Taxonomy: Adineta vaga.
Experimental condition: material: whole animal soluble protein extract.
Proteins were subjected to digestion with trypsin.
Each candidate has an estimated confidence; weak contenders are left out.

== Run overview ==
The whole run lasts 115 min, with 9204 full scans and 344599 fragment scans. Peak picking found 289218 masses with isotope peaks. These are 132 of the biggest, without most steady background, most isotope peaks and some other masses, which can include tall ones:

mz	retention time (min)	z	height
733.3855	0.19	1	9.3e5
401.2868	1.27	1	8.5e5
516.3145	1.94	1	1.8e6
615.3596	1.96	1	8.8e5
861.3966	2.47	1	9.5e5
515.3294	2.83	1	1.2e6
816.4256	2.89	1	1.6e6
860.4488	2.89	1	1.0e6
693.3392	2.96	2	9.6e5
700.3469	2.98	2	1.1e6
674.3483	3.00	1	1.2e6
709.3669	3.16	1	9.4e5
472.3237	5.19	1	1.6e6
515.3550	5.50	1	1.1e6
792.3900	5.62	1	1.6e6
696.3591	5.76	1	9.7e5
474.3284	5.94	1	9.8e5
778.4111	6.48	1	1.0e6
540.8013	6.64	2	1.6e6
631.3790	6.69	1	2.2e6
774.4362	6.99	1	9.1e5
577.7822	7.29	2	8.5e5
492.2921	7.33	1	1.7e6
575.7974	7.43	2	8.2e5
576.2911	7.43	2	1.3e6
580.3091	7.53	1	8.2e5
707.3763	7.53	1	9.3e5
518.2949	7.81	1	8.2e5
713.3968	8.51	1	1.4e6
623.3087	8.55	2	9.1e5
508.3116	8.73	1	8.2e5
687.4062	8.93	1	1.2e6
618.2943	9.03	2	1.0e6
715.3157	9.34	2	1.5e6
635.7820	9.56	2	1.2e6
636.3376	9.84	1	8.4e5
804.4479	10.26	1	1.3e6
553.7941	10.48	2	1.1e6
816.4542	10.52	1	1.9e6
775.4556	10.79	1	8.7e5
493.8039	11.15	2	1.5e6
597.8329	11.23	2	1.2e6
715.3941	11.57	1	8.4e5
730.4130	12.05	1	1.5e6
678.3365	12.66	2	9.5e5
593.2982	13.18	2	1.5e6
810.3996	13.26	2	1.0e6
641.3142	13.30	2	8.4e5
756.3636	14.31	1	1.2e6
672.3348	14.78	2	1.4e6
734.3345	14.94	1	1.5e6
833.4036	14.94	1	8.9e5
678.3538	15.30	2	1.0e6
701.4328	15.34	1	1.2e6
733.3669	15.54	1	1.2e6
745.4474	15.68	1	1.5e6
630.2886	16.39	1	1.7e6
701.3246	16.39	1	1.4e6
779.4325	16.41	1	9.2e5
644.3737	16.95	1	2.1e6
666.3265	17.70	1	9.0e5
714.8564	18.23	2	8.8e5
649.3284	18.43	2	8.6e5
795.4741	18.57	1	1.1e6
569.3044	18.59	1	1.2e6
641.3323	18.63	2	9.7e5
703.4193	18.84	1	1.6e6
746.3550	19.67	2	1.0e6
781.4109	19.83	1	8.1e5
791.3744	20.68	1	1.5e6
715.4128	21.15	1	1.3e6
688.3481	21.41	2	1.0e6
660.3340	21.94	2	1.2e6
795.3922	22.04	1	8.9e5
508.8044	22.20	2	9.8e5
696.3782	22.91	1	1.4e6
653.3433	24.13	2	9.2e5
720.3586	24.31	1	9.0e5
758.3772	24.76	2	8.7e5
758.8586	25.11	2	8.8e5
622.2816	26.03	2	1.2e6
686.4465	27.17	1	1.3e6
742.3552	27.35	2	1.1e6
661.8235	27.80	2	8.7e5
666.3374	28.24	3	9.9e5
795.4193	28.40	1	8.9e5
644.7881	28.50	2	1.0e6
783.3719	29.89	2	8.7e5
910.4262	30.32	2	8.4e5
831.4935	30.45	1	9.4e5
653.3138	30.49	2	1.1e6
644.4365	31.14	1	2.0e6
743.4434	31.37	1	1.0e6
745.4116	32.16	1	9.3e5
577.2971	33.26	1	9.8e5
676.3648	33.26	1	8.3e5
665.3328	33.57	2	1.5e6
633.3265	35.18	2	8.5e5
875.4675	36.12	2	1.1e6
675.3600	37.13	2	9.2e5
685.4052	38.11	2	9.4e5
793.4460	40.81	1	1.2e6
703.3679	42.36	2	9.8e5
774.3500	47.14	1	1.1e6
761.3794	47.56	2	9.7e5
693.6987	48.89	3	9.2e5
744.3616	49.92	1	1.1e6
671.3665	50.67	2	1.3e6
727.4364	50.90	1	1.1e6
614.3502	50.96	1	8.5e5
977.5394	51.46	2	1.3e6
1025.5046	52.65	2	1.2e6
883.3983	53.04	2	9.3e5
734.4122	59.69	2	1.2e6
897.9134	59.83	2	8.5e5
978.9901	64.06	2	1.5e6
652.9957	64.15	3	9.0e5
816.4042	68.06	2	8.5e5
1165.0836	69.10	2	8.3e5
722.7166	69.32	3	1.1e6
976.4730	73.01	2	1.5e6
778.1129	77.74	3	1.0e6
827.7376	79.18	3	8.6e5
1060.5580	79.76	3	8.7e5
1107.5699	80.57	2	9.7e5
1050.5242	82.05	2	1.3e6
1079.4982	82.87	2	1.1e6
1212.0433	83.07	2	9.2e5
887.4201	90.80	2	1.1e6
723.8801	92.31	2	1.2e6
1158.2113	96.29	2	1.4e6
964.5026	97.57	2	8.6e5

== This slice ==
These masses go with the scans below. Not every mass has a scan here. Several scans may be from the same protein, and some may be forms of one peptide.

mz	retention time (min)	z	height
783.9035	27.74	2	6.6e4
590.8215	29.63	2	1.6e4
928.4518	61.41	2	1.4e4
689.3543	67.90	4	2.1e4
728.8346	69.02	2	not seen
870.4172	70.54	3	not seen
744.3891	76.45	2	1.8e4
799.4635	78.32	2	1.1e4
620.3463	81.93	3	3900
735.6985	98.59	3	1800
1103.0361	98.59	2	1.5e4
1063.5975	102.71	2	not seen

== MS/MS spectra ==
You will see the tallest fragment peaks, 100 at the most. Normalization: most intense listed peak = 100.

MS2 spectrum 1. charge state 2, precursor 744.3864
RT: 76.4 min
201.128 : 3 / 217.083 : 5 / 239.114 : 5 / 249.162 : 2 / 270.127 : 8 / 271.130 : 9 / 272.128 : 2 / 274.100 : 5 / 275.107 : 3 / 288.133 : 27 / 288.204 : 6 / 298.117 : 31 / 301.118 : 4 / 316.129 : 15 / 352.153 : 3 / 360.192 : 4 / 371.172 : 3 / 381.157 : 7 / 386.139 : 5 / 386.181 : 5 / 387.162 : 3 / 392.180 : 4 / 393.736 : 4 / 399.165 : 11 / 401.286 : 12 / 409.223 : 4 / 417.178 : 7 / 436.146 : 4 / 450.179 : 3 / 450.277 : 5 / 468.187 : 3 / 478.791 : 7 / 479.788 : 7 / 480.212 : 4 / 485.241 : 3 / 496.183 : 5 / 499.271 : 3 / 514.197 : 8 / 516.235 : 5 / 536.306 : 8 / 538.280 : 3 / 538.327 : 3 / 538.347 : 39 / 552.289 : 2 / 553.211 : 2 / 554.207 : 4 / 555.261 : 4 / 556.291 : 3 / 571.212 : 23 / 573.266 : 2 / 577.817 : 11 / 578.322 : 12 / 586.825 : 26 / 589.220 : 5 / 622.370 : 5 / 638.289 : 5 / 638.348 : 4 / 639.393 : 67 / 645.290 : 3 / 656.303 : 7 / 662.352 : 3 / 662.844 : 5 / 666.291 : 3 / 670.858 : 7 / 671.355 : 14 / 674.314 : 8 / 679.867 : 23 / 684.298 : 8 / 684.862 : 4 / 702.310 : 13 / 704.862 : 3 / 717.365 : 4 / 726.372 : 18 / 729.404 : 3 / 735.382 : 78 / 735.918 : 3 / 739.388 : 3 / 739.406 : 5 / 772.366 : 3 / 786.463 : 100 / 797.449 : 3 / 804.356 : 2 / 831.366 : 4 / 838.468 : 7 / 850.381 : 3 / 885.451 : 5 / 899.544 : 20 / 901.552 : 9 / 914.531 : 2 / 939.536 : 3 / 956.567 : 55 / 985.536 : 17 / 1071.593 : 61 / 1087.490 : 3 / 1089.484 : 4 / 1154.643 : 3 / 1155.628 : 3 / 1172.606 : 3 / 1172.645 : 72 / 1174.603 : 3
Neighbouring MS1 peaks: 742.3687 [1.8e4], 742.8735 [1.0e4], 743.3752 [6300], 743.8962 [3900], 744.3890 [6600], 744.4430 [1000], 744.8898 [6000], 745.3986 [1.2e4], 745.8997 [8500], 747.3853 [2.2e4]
ID: EWTDGLFTHILR (prob. 99%)
Source protein: Dynein heavy chain, cytoplasmic (EDS130_LOCUS21755, A0A814RNX3, Adineta ricciae)
Peak labels: 217.083 = int TD; 239.114 = int TH; 288.133 = a2; 288.204 = y2; 298.117 = b2-H2O; 316.129 = b2; 386.181 = int FTH; 393.736 = y6²⁺; 399.165 = b3-H2O; 401.286 = y3; 417.178 = b3; 450.277 = y7²⁺; 478.791 = y8²⁺; 514.197 = b4-H2O; 536.306 = y9²⁺; 538.347 = y4; 571.212 = b5-H2O; 577.817 = y10-H2O²⁺; 578.322 = y10-H2O²⁺ iso1; 586.825 = y10²⁺; 589.220 = b5; 622.370 = y5-NH3; 639.393 = y5; 670.858 = y11-H2O²⁺; 671.355 = y11-NH3²⁺; 674.314 = a6; 679.867 = y11²⁺; 684.298 = b6-H2O; 702.310 = b6; 735.382 = p-H2O²⁺; 786.463 = y6; 831.366 = b7-H2O; 899.544 = y7; 939.536 = y8-NH3; 956.567 = y8; 1071.593 = y9; 1087.490 = b9; 1154.643 = y10-H2O; 1155.628 = y10-NH3; 1172.645 = y10

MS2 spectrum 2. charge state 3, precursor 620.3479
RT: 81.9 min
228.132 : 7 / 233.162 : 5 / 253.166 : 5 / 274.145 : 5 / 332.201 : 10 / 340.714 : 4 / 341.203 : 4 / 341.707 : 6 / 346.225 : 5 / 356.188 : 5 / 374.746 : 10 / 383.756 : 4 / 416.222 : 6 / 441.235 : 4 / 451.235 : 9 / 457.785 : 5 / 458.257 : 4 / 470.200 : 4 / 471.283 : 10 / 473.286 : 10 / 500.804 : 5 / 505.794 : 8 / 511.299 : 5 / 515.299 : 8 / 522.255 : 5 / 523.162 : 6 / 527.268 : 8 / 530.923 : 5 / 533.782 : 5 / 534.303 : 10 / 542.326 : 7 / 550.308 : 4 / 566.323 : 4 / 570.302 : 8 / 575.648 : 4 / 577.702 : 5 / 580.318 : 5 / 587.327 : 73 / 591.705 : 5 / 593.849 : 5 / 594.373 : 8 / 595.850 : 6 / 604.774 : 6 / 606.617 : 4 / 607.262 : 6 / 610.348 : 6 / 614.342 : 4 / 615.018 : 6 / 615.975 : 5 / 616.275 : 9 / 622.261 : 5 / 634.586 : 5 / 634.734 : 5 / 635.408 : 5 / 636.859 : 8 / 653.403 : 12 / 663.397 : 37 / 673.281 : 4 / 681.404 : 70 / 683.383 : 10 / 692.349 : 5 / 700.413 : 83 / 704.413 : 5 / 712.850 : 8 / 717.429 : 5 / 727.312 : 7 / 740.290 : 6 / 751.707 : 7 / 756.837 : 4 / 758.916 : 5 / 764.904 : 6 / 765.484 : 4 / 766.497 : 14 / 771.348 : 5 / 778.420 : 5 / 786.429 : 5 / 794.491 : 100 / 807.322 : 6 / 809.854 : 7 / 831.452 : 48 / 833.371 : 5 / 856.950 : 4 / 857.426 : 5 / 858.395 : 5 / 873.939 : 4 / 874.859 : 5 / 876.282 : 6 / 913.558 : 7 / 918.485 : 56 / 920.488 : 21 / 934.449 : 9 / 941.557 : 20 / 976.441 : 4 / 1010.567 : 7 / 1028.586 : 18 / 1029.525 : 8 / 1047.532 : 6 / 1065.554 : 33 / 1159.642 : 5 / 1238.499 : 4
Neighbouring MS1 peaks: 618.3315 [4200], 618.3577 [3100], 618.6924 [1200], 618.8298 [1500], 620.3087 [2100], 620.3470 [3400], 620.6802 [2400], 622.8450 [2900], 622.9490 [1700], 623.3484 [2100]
ID: LRPLNSLFSMLNQGIR (prob. 99%)
Source protein: Dynein heavy chain, cytoplasmic (EDS130_LOCUS21755, A0A814RNX3, Adineta ricciae)
Peak labels: 228.132 = int LN; 253.166 = b2-NH3; 332.201 = b6-H2O²⁺; 341.203 = b6²⁺; 451.235 = y8-NH3²⁺; 471.283 = b8²⁺; 473.286 = y4; 505.794 = b9-H2O²⁺; 570.302 = y5-NH3; 580.318 = b10²⁺; 587.327 = y5; 594.373 = b5; 614.342 = p-H2O³⁺; 636.859 = b11²⁺; 663.397 = b6-H2O; 681.404 = b6; 683.383 = y6-NH3; 700.413 = y6; 766.497 = a7; 786.429 = b14²⁺; 794.491 = b7; 831.452 = y7; 913.558 = a8; 918.485 = y8; 941.557 = b8; 1028.586 = b9; 1047.532 = y9-H2O; 1065.554 = y9; 1159.642 = b10

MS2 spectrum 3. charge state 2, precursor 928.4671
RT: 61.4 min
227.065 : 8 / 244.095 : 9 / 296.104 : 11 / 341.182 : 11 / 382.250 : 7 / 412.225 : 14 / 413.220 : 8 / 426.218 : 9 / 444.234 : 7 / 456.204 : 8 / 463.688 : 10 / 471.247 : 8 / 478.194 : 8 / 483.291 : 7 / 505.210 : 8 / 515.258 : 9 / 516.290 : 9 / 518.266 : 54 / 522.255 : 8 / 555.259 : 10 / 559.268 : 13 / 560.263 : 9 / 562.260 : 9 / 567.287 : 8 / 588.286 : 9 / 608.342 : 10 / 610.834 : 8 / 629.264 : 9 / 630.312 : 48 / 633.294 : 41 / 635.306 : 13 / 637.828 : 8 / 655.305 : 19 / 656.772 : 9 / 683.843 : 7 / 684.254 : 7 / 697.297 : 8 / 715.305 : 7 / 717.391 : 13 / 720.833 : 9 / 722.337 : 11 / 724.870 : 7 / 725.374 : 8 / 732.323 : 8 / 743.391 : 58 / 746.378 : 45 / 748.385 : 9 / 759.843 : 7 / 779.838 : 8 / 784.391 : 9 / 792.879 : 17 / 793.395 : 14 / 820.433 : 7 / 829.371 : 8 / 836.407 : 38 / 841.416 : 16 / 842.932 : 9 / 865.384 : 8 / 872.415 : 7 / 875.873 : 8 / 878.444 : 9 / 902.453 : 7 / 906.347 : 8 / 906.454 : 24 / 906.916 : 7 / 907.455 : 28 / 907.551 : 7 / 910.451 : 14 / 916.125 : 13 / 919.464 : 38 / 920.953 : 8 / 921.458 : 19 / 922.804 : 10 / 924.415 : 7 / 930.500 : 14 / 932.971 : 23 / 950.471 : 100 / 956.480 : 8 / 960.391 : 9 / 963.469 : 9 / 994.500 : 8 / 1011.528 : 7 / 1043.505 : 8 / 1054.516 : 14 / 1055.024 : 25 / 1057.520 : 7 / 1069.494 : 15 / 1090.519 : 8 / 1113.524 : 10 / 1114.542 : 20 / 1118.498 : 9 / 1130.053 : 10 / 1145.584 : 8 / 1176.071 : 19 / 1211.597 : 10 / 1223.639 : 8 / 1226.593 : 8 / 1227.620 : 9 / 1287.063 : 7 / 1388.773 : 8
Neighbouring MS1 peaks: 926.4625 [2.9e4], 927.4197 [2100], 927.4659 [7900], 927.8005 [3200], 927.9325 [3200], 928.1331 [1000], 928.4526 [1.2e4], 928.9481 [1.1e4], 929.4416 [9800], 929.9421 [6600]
ID: AISKDDLYGFLDQNTR (prob. 99%)
Source protein: Dynein heavy chain, cytoplasmic (EDS130_LOCUS21755, A0A814RNX3, Adineta ricciae)
Peak labels: 382.250 = b4-H2O; 518.266 = y4; 630.312 = b6; 633.294 = y5; 724.870 = b13-H2O²⁺; 725.374 = b7-H2O; 743.391 = b7; 746.378 = y6; 792.879 = y13²⁺; 836.407 = y14²⁺; 841.416 = b15²⁺; 906.454 = b8; 919.464 = p-H2O²⁺; 950.471 = y8; 963.469 = b9; 1113.524 = y9; 1223.639 = b11; 1226.593 = y10

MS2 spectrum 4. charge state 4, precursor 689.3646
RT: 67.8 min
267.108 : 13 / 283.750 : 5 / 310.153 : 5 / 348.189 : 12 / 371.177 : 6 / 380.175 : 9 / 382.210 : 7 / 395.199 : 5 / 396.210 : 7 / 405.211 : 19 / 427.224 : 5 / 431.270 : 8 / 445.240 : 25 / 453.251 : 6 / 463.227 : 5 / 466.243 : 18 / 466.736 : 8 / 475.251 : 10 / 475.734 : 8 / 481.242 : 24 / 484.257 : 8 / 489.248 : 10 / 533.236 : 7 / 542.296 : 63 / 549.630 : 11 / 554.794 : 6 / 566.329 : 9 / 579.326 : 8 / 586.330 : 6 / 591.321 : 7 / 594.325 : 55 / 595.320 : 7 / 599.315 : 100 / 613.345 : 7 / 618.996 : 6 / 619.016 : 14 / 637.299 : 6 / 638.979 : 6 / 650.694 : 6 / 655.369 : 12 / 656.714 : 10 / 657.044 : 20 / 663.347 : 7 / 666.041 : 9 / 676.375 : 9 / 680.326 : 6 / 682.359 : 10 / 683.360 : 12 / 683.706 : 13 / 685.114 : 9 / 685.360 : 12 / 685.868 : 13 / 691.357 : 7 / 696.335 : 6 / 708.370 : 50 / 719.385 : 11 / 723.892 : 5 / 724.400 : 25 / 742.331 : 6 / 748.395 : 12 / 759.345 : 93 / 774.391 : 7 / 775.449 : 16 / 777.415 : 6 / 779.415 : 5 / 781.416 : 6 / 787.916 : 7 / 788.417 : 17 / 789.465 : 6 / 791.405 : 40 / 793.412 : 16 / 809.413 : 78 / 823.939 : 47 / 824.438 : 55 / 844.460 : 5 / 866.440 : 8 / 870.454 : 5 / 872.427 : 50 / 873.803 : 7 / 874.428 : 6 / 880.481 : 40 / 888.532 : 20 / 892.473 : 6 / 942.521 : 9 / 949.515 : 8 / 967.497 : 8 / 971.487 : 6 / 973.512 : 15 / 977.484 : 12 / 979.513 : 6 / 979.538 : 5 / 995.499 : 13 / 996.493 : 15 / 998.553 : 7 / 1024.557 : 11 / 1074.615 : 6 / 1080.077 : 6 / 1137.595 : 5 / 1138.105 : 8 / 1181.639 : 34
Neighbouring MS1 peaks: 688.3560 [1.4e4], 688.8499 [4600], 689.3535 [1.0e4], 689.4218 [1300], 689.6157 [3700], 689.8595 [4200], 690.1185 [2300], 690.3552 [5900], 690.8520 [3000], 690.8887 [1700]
ID: HETLLNTWLAEHKPLVLC[Carbamidomethyl]GPPGSGK (prob. 99%)
Source protein: Dynein heavy chain, cytoplasmic (EDS130_LOCUS21755, A0A814RNX3, Adineta ricciae)
Peak labels: 267.108 = b2; 348.189 = y4; 371.177 = y8-H2O²⁺; 380.175 = y8²⁺; 396.210 = b7-H2O²⁺; 405.211 = b7²⁺; 427.224 = y5-H2O; 445.240 = y5; 463.227 = b4-H2O; 466.243 = int AEHK; 481.242 = b4; 489.248 = b8-H2O²⁺; 542.296 = y6; 549.630 = y16³⁺; 554.794 = b9²⁺; 566.329 = a5; 591.321 = y12²⁺; 594.325 = b5; 595.320 = b15³⁺; 599.315 = y7; 655.369 = y13²⁺; 666.041 = b17³⁺; 685.114 = p-NH3⁴⁺; 685.360 = p-NH3⁴⁺ iso1; 708.370 = b6; 719.385 = b18³⁺; 723.892 = y14²⁺; 742.331 = y8-NH3; 759.345 = y8; 779.415 = y15-H2O²⁺; 781.416 = a7; 788.417 = y15²⁺; 791.405 = b7-H2O; 809.413 = b7; 823.939 = y16²⁺; 824.438 = y16²⁺ iso1; 872.427 = y9; 880.481 = y17²⁺; 892.473 = b15²⁺; 967.497 = a8; 971.487 = y10; 973.512 = y18²⁺; 977.484 = b8-H2O; 995.499 = b8; 996.493 = b8 iso1; 998.553 = b17²⁺; 1137.595 = y21²⁺; 1138.105 = y21²⁺ iso1; 1181.639 = y12

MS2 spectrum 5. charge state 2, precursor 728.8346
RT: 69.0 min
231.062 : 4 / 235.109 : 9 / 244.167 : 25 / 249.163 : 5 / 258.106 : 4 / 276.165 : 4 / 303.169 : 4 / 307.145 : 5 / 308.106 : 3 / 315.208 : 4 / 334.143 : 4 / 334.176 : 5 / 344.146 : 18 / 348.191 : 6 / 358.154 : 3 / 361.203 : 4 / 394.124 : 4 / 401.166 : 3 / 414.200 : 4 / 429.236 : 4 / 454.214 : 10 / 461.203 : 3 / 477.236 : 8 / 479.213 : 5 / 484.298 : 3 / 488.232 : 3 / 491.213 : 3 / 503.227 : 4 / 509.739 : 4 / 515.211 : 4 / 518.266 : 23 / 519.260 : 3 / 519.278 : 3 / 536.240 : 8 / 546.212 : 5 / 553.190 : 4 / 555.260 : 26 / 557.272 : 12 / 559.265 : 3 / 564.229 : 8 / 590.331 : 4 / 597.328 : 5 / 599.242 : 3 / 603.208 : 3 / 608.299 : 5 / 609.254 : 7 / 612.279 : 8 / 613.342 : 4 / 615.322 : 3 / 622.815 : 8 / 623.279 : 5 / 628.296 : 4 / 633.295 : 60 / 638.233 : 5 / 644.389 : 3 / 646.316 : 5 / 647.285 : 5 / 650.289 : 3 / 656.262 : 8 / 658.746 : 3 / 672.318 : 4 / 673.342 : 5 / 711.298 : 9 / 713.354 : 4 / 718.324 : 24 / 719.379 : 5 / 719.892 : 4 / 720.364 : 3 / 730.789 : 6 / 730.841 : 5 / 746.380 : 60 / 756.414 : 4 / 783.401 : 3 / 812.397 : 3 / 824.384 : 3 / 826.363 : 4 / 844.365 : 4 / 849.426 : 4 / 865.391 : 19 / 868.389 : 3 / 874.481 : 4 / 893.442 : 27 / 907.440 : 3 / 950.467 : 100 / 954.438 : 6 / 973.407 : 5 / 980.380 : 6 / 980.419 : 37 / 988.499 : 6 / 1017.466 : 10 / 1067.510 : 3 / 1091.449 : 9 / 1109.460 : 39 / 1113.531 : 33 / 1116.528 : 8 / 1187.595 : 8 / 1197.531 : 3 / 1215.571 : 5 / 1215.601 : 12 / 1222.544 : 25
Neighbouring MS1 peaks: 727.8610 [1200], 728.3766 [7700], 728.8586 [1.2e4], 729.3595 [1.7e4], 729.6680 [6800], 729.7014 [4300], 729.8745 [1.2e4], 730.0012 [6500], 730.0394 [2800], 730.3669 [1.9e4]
Against scan 3, the neutral mass is about 399.26 Da lighter. Recurring here: that scan's y4, y5, y6, y8 and y9. Moved by the same mass: that scan's b11 to 824.384 (b7 here).
ID: DDLYGFLDQNTR (prob. 99%)
Source protein: Dynein heavy chain, cytoplasmic (EDS130_LOCUS21755, A0A814RNX3, Adineta ricciae)
Peak labels: 231.062 = b2; 276.165 = y2; 334.176 = int LYG; 344.146 = b3; 518.266 = y4; 546.212 = b5-H2O; 557.272 = y9²⁺; 564.229 = b5; 633.295 = y5; 711.298 = b6; 746.380 = y6; 824.384 = b7; 893.442 = y7; 950.467 = y8; 1113.531 = y9

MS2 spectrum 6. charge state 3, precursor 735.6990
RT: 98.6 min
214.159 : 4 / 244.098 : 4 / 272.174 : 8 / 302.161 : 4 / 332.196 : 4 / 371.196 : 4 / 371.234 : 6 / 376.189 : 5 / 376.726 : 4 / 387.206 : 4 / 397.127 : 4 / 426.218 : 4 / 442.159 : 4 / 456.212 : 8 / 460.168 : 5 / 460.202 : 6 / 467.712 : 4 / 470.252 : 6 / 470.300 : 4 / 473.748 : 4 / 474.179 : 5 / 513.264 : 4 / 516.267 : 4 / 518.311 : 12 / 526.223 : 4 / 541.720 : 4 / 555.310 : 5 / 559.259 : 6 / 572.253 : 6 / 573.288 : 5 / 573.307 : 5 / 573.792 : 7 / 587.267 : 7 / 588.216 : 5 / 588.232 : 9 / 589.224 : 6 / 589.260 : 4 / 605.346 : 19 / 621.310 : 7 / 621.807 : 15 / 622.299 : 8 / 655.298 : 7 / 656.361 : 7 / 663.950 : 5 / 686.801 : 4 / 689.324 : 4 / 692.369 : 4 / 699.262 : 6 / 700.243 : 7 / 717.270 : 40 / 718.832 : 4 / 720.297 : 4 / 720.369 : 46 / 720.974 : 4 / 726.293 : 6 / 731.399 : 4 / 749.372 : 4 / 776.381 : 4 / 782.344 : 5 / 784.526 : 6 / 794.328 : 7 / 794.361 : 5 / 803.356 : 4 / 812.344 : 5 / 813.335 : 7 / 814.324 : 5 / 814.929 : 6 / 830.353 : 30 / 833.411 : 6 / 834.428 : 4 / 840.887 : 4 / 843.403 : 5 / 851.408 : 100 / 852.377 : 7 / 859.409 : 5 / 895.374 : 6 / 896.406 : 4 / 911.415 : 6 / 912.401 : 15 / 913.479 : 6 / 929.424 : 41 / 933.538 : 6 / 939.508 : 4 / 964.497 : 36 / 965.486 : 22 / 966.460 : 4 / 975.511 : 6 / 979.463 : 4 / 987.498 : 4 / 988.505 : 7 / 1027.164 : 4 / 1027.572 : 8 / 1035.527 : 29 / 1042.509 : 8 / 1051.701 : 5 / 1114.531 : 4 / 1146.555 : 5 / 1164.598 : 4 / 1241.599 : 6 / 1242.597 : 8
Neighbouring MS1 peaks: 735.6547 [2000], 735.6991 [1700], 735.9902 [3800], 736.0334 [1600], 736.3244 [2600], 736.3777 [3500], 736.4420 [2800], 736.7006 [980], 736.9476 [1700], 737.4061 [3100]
ID: NESEQEIVIQAIMDSFVPR (prob. 99%)
Source protein: Dynein heavy chain, cytoplasmic (EDS130_LOCUS21755, A0A814RNX3, Adineta ricciae)
Peak labels: 272.174 = y2; 371.196 = int QEI; 442.159 = b4-H2O; 460.168 = b4; 473.748 = y8-H2O²⁺; 518.311 = y4; 573.288 = y10-H2O²⁺; 573.792 = y10-NH3²⁺; 588.232 = b5; 605.346 = y5; 699.262 = b6-H2O; 700.243 = b6-NH3; 717.270 = b6; 720.369 = y6; 812.344 = b7-H2O; 813.335 = b7-NH3; 830.353 = b7; 833.411 = y7-H2O; 851.408 = y7; 911.415 = b8-H2O; 912.401 = b8-NH3; 929.424 = b8; 964.497 = y8; 1035.527 = y9; 1042.509 = b9; 1146.555 = y10-NH3; 1241.599 = b11; 1242.597 = b11 iso1

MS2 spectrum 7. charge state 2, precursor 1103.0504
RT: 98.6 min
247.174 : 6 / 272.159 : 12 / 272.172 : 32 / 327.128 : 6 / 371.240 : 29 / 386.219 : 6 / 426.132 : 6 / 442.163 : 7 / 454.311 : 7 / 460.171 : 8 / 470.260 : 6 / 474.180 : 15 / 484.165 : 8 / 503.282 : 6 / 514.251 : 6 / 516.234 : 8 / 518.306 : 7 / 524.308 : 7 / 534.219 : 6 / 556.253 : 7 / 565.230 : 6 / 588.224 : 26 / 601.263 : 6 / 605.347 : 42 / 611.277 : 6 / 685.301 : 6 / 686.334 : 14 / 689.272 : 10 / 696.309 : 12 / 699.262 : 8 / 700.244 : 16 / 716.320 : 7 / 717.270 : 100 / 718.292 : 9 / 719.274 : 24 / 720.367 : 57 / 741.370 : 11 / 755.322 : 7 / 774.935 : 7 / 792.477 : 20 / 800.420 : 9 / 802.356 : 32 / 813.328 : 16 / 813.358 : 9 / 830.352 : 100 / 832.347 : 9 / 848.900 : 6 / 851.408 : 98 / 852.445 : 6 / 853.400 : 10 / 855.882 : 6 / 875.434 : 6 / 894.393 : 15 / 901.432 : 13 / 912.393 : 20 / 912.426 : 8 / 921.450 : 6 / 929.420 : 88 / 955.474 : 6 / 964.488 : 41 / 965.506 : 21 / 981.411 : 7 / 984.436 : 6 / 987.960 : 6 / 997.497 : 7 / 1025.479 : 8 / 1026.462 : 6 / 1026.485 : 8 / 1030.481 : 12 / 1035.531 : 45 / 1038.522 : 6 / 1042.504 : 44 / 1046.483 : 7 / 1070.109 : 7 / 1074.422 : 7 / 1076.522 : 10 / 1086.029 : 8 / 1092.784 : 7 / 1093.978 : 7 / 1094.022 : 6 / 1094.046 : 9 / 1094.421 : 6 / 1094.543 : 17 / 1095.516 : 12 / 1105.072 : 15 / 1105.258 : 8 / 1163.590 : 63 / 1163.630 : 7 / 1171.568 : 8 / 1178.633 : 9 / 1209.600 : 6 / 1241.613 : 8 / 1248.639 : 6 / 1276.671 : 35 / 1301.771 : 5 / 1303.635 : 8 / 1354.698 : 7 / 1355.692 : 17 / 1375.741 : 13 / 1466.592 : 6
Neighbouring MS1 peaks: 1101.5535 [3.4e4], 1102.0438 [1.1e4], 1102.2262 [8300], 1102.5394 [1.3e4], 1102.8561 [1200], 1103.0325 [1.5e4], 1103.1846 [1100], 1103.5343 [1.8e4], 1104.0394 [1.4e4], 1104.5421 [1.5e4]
The same neutral mass as scan 6, at another charge and at about the same time. Recurring here: that scan's b11, y2, y4, y5, y6, y7, y8 and y9.
ID: NESEQEIVIQAIMDSFVPR (prob. 99%)
Source protein: Dynein heavy chain, cytoplasmic (EDS130_LOCUS21755, A0A814RNX3, Adineta ricciae)
Peak labels: 272.172 = y2; 371.240 = y3; 442.163 = b4-H2O; 460.171 = b4; 470.260 = int QEIV; 474.180 = int ESEQ; 518.306 = y4; 588.224 = b5; 605.347 = y5; 689.272 = a6; 699.262 = b6-H2O; 700.244 = b6-NH3; 717.270 = b6; 720.367 = y6; 802.356 = a7; 813.328 = b7-NH3; 830.352 = b7; 851.408 = y7; 901.432 = a8; 912.393 = b8-NH3; 929.420 = b8; 964.488 = y8; 1025.479 = b9-NH3; 1026.485 = b9-NH3 iso1; 1035.531 = y9; 1042.504 = b9; 1094.046 = p-H2O²⁺; 1094.543 = p-NH3²⁺; 1163.590 = y10; 1241.613 = b11; 1276.671 = y11; 1354.698 = b12; 1375.741 = y12

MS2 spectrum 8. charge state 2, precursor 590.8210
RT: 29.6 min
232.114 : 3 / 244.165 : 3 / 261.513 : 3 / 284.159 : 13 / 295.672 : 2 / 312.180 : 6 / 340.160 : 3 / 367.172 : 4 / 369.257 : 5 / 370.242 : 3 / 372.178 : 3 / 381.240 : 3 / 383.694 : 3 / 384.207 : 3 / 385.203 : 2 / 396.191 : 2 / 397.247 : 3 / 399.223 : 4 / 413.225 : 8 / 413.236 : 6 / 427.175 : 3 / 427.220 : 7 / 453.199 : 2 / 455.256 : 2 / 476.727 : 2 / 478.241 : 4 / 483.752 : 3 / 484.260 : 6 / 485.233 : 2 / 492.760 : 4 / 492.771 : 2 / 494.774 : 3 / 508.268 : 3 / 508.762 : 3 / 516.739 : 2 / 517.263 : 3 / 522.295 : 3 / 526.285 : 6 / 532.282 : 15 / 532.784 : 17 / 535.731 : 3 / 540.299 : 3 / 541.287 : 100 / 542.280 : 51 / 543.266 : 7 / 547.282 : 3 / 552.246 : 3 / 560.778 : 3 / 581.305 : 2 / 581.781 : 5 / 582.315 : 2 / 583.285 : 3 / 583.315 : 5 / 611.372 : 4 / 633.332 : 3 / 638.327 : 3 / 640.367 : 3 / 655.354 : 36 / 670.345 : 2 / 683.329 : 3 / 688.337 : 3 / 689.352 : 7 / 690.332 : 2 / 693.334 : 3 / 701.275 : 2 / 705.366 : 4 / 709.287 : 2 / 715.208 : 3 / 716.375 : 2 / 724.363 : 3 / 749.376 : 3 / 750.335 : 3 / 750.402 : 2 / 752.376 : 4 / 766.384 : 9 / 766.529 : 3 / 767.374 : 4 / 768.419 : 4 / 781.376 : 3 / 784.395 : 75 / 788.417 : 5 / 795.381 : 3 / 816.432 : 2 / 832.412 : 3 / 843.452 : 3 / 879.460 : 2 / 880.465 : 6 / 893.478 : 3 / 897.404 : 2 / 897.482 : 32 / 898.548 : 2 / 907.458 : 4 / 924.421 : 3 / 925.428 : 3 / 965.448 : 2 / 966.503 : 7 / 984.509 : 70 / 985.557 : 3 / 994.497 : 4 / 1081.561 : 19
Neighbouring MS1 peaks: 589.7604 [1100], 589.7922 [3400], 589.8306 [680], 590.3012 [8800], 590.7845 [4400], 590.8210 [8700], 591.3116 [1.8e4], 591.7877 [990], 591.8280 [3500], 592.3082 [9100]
ID: VPSIEIETHR (prob. 99%)
Source protein: Dynein heavy chain, cytoplasmic (EDS130_LOCUS21755, A0A814RNX3, Adineta ricciae)
Peak labels: 284.159 = b3; 312.180 = y2; 372.178 = int EIE; 383.694 = y6-H2O²⁺; 396.191 = y3-NH3; 397.247 = b4; 413.225 = y3; 427.220 = int PSIE; 483.752 = y8-H2O²⁺; 492.760 = y8²⁺; 508.268 = b5-H2O; 526.285 = b5; 532.282 = y9-H2O²⁺; 532.784 = y9-H2O²⁺ iso1; 541.287 = y9²⁺; 582.315 = p-NH3²⁺; 638.327 = y5-NH3; 655.354 = y5; 750.402 = b7-H2O; 766.384 = y6-H2O; 767.374 = y6-NH3; 768.419 = b7; 784.395 = y6; 879.460 = y7-H2O; 880.465 = y7-NH3; 897.482 = y7; 966.503 = y8-H2O; 984.509 = y8; 1081.561 = y9

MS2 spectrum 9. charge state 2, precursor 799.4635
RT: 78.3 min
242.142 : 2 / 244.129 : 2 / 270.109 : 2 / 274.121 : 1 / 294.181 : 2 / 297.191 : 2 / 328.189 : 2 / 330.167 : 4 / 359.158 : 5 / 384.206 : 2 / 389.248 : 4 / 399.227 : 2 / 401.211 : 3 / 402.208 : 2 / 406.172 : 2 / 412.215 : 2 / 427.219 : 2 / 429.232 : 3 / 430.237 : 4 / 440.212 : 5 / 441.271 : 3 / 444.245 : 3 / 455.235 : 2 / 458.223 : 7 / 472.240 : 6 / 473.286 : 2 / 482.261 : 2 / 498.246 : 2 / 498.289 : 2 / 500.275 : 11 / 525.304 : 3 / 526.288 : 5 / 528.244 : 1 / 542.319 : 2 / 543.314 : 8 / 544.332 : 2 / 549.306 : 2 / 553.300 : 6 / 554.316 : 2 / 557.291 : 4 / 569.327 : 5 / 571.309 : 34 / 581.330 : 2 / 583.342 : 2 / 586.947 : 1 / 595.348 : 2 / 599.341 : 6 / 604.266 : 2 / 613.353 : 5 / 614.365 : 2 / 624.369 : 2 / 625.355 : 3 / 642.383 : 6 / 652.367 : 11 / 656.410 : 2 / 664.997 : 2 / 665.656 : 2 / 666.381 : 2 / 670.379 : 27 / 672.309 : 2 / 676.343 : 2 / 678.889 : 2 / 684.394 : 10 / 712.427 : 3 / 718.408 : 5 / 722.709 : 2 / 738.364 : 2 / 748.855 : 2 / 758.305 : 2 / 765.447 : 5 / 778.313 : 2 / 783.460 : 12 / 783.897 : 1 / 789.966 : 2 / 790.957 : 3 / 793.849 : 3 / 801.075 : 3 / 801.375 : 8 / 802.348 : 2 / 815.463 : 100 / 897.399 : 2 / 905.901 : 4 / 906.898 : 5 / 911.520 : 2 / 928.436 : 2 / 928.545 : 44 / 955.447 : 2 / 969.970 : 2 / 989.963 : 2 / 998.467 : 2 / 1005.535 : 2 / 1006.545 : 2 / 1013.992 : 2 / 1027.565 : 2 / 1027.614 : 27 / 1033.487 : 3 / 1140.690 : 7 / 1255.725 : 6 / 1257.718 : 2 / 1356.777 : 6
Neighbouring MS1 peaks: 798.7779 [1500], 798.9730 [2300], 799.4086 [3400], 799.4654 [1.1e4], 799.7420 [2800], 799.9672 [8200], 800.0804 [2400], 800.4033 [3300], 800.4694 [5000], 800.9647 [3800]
ID: VAATDLVIPTIDTIR (prob. 99%)
Source protein: Dynein heavy chain, cytoplasmic (EDS130_LOCUS21755, A0A814RNX3, Adineta ricciae)
Peak labels: 244.129 = int AAT; 328.189 = int DLV; 330.167 = int TDL; 359.158 = int AATD; 389.248 = y3; 399.227 = y7-H2O²⁺; 427.219 = int PTID; 429.232 = int TDLV; 440.212 = b5-H2O; 441.271 = int DLVI; 458.223 = b5; 543.314 = a6; 553.300 = b6-H2O; 571.309 = b6; 642.383 = a7; 652.367 = b7-H2O; 670.379 = b7; 678.889 = y12²⁺; 718.408 = y6; 765.447 = b8-H2O; 783.460 = b8; 815.463 = y7; 911.520 = y8-NH3; 928.545 = y8; 1027.614 = y9; 1140.690 = y10; 1255.725 = y11; 1356.777 = y12

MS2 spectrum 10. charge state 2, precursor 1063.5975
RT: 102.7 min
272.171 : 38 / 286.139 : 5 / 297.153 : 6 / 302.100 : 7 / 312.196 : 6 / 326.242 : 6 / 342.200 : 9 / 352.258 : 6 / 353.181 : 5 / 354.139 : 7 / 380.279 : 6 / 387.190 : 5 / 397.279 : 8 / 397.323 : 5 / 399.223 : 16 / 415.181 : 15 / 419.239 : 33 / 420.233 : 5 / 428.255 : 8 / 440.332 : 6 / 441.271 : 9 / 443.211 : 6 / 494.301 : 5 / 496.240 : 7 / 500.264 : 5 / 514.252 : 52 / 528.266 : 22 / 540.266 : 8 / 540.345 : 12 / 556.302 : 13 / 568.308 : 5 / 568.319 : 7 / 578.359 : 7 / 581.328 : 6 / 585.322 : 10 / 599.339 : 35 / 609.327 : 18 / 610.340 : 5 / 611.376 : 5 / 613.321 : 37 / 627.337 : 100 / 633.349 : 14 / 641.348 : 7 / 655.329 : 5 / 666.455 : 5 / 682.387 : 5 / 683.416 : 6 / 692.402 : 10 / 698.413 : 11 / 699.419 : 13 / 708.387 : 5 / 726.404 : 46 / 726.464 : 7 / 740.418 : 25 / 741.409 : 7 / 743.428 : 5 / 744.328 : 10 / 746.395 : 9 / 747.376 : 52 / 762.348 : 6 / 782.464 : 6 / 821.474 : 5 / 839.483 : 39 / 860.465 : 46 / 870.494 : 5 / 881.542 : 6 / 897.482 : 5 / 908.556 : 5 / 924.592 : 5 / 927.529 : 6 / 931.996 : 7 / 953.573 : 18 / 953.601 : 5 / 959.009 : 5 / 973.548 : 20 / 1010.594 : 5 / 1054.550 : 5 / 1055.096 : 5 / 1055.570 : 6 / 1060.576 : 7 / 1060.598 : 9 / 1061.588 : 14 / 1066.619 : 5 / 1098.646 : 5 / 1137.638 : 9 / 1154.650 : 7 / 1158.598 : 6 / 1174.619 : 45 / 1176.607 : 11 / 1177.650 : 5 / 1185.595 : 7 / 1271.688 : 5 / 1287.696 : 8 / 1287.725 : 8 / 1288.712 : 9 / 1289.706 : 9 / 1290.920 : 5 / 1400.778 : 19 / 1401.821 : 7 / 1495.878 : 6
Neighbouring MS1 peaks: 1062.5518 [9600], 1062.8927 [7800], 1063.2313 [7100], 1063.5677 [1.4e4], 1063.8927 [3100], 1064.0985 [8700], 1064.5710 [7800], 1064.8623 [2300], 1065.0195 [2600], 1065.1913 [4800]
ID: LVADDLVLLNSLLNDVFPR (prob. 99%)
Source protein: Dynein heavy chain, cytoplasmic (EDS130_LOCUS21755, A0A814RNX3, Adineta ricciae)
Peak labels: 272.171 = y2; 286.139 = int VAD; 326.242 = int LVL; 399.223 = b4; 415.181 = int ADDL; 419.239 = y3; 441.271 = int DLVL; 443.211 = int DDLV; 496.240 = b5-H2O; 514.252 = b5; 599.339 = a6; 609.327 = b6-H2O; 627.337 = b6; 708.387 = b7-H2O; 726.404 = b7; 747.376 = y6; 821.474 = b8-H2O; 839.483 = b8; 860.465 = y7; 973.548 = y8; 1055.096 = p-NH3²⁺; 1060.576 = y9; 1066.619 = b10; 1174.619 = y10; 1287.696 = y11; 1400.778 = y12

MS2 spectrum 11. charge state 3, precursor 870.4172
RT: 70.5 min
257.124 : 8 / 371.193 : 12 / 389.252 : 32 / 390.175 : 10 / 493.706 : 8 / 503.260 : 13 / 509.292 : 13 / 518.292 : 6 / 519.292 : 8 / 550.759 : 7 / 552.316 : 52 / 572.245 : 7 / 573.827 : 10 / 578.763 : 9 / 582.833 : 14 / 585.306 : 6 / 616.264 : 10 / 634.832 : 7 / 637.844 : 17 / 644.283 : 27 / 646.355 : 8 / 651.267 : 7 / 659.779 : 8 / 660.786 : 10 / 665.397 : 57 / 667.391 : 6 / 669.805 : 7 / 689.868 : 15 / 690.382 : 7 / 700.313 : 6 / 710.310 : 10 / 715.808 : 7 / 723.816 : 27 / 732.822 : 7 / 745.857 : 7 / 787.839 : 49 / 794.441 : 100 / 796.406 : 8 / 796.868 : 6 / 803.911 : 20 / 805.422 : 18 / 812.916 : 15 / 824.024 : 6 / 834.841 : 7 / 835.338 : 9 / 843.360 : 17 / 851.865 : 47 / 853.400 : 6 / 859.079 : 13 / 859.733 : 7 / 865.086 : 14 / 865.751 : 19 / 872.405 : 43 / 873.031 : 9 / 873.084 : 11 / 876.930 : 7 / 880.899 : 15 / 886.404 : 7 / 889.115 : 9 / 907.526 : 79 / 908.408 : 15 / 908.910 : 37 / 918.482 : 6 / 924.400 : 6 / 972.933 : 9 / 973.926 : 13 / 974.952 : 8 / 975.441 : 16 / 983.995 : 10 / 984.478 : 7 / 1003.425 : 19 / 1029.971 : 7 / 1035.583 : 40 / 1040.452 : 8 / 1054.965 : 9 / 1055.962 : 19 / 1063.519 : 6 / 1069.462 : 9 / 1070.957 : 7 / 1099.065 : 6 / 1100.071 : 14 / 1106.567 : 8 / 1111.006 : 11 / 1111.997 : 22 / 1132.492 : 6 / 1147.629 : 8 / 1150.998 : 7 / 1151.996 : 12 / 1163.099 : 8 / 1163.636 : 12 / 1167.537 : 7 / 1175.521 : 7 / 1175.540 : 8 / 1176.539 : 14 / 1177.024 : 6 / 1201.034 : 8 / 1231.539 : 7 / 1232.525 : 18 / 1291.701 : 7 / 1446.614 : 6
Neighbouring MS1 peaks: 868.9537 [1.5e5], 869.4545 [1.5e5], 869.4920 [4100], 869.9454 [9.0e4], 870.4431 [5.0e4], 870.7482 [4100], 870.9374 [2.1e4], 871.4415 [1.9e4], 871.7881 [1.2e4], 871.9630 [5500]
ID: YNQTHPDFPMSQQQIELYITR (prob. 99%)
Source protein: Dynein heavy chain, cytoplasmic (EDS130_LOCUS21755, A0A814RNX3, Adineta ricciae)
Peak labels: 257.124 = int QQ; 371.193 = int QIE; 389.252 = y3; 493.706 = b8-NH3²⁺; 509.292 = y8-H2O²⁺; 518.292 = y8²⁺; 552.316 = y4; 616.264 = b10²⁺; 637.844 = y10-NH3²⁺; 644.283 = b5; 646.355 = y10²⁺; 651.267 = b11-NH3²⁺; 659.779 = b11²⁺; 665.397 = y5; 689.868 = y11²⁺; 700.313 = int PMSQQQ; 723.816 = b12²⁺; 787.839 = b13²⁺; 794.441 = y6; 803.911 = y13²⁺; 843.360 = b14-NH3²⁺; 851.865 = b14²⁺; 907.526 = y7; 908.408 = b15²⁺; 972.933 = b16²⁺; 1003.425 = b8; 1035.583 = y8; 1111.006 = b18²⁺; 1163.636 = y9; 1167.537 = b19²⁺; 1231.539 = b10; 1291.701 = y10; 1446.614 = b12

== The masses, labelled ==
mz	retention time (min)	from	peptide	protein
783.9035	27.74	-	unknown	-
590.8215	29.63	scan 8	VPSIEIETHR	Dynein heavy chain, cytoplasmic (A0A814RNX3)
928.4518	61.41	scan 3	AISKDDLYGFLDQNTR	Dynein heavy chain, cytoplasmic (A0A814RNX3)
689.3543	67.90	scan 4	HETLLNTWLAEHKPLVLC[Carbamidomethyl]GPPGSGK	Dynein heavy chain, cytoplasmic (A0A814RNX3)
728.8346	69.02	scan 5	DDLYGFLDQNTR	Dynein heavy chain, cytoplasmic (A0A814RNX3)
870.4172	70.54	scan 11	YNQTHPDFPMSQQQIELYITR	Dynein heavy chain, cytoplasmic (A0A814RNX3)
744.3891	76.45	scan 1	EWTDGLFTHILR	Dynein heavy chain, cytoplasmic (A0A814RNX3)
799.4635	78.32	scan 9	VAATDLVIPTIDTIR	Dynein heavy chain, cytoplasmic (A0A814RNX3)
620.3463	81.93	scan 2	LRPLNSLFSMLNQGIR	Dynein heavy chain, cytoplasmic (A0A814RNX3)
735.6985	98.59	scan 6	NESEQEIVIQAIMDSFVPR	Dynein heavy chain, cytoplasmic (A0A814RNX3)
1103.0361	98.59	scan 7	NESEQEIVIQAIMDSFVPR	Dynein heavy chain, cytoplasmic (A0A814RNX3)
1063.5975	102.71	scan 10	LVADDLVLLNSLLNDVFPR	Dynein heavy chain, cytoplasmic (A0A814RNX3)

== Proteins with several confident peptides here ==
- Scans 1, 2, 3, 4, 5, 6, 7, 8, 9, 10 and 11: 10 peptides of Dynein heavy chain, cytoplasmic (EDS130_LOCUS21755, A0A814RNX3, Adineta ricciae). These scans cover residues 2159-2196, 2281-2308, 2478-2493, 2498-2518 and 2578-2627 of its 4684 residues.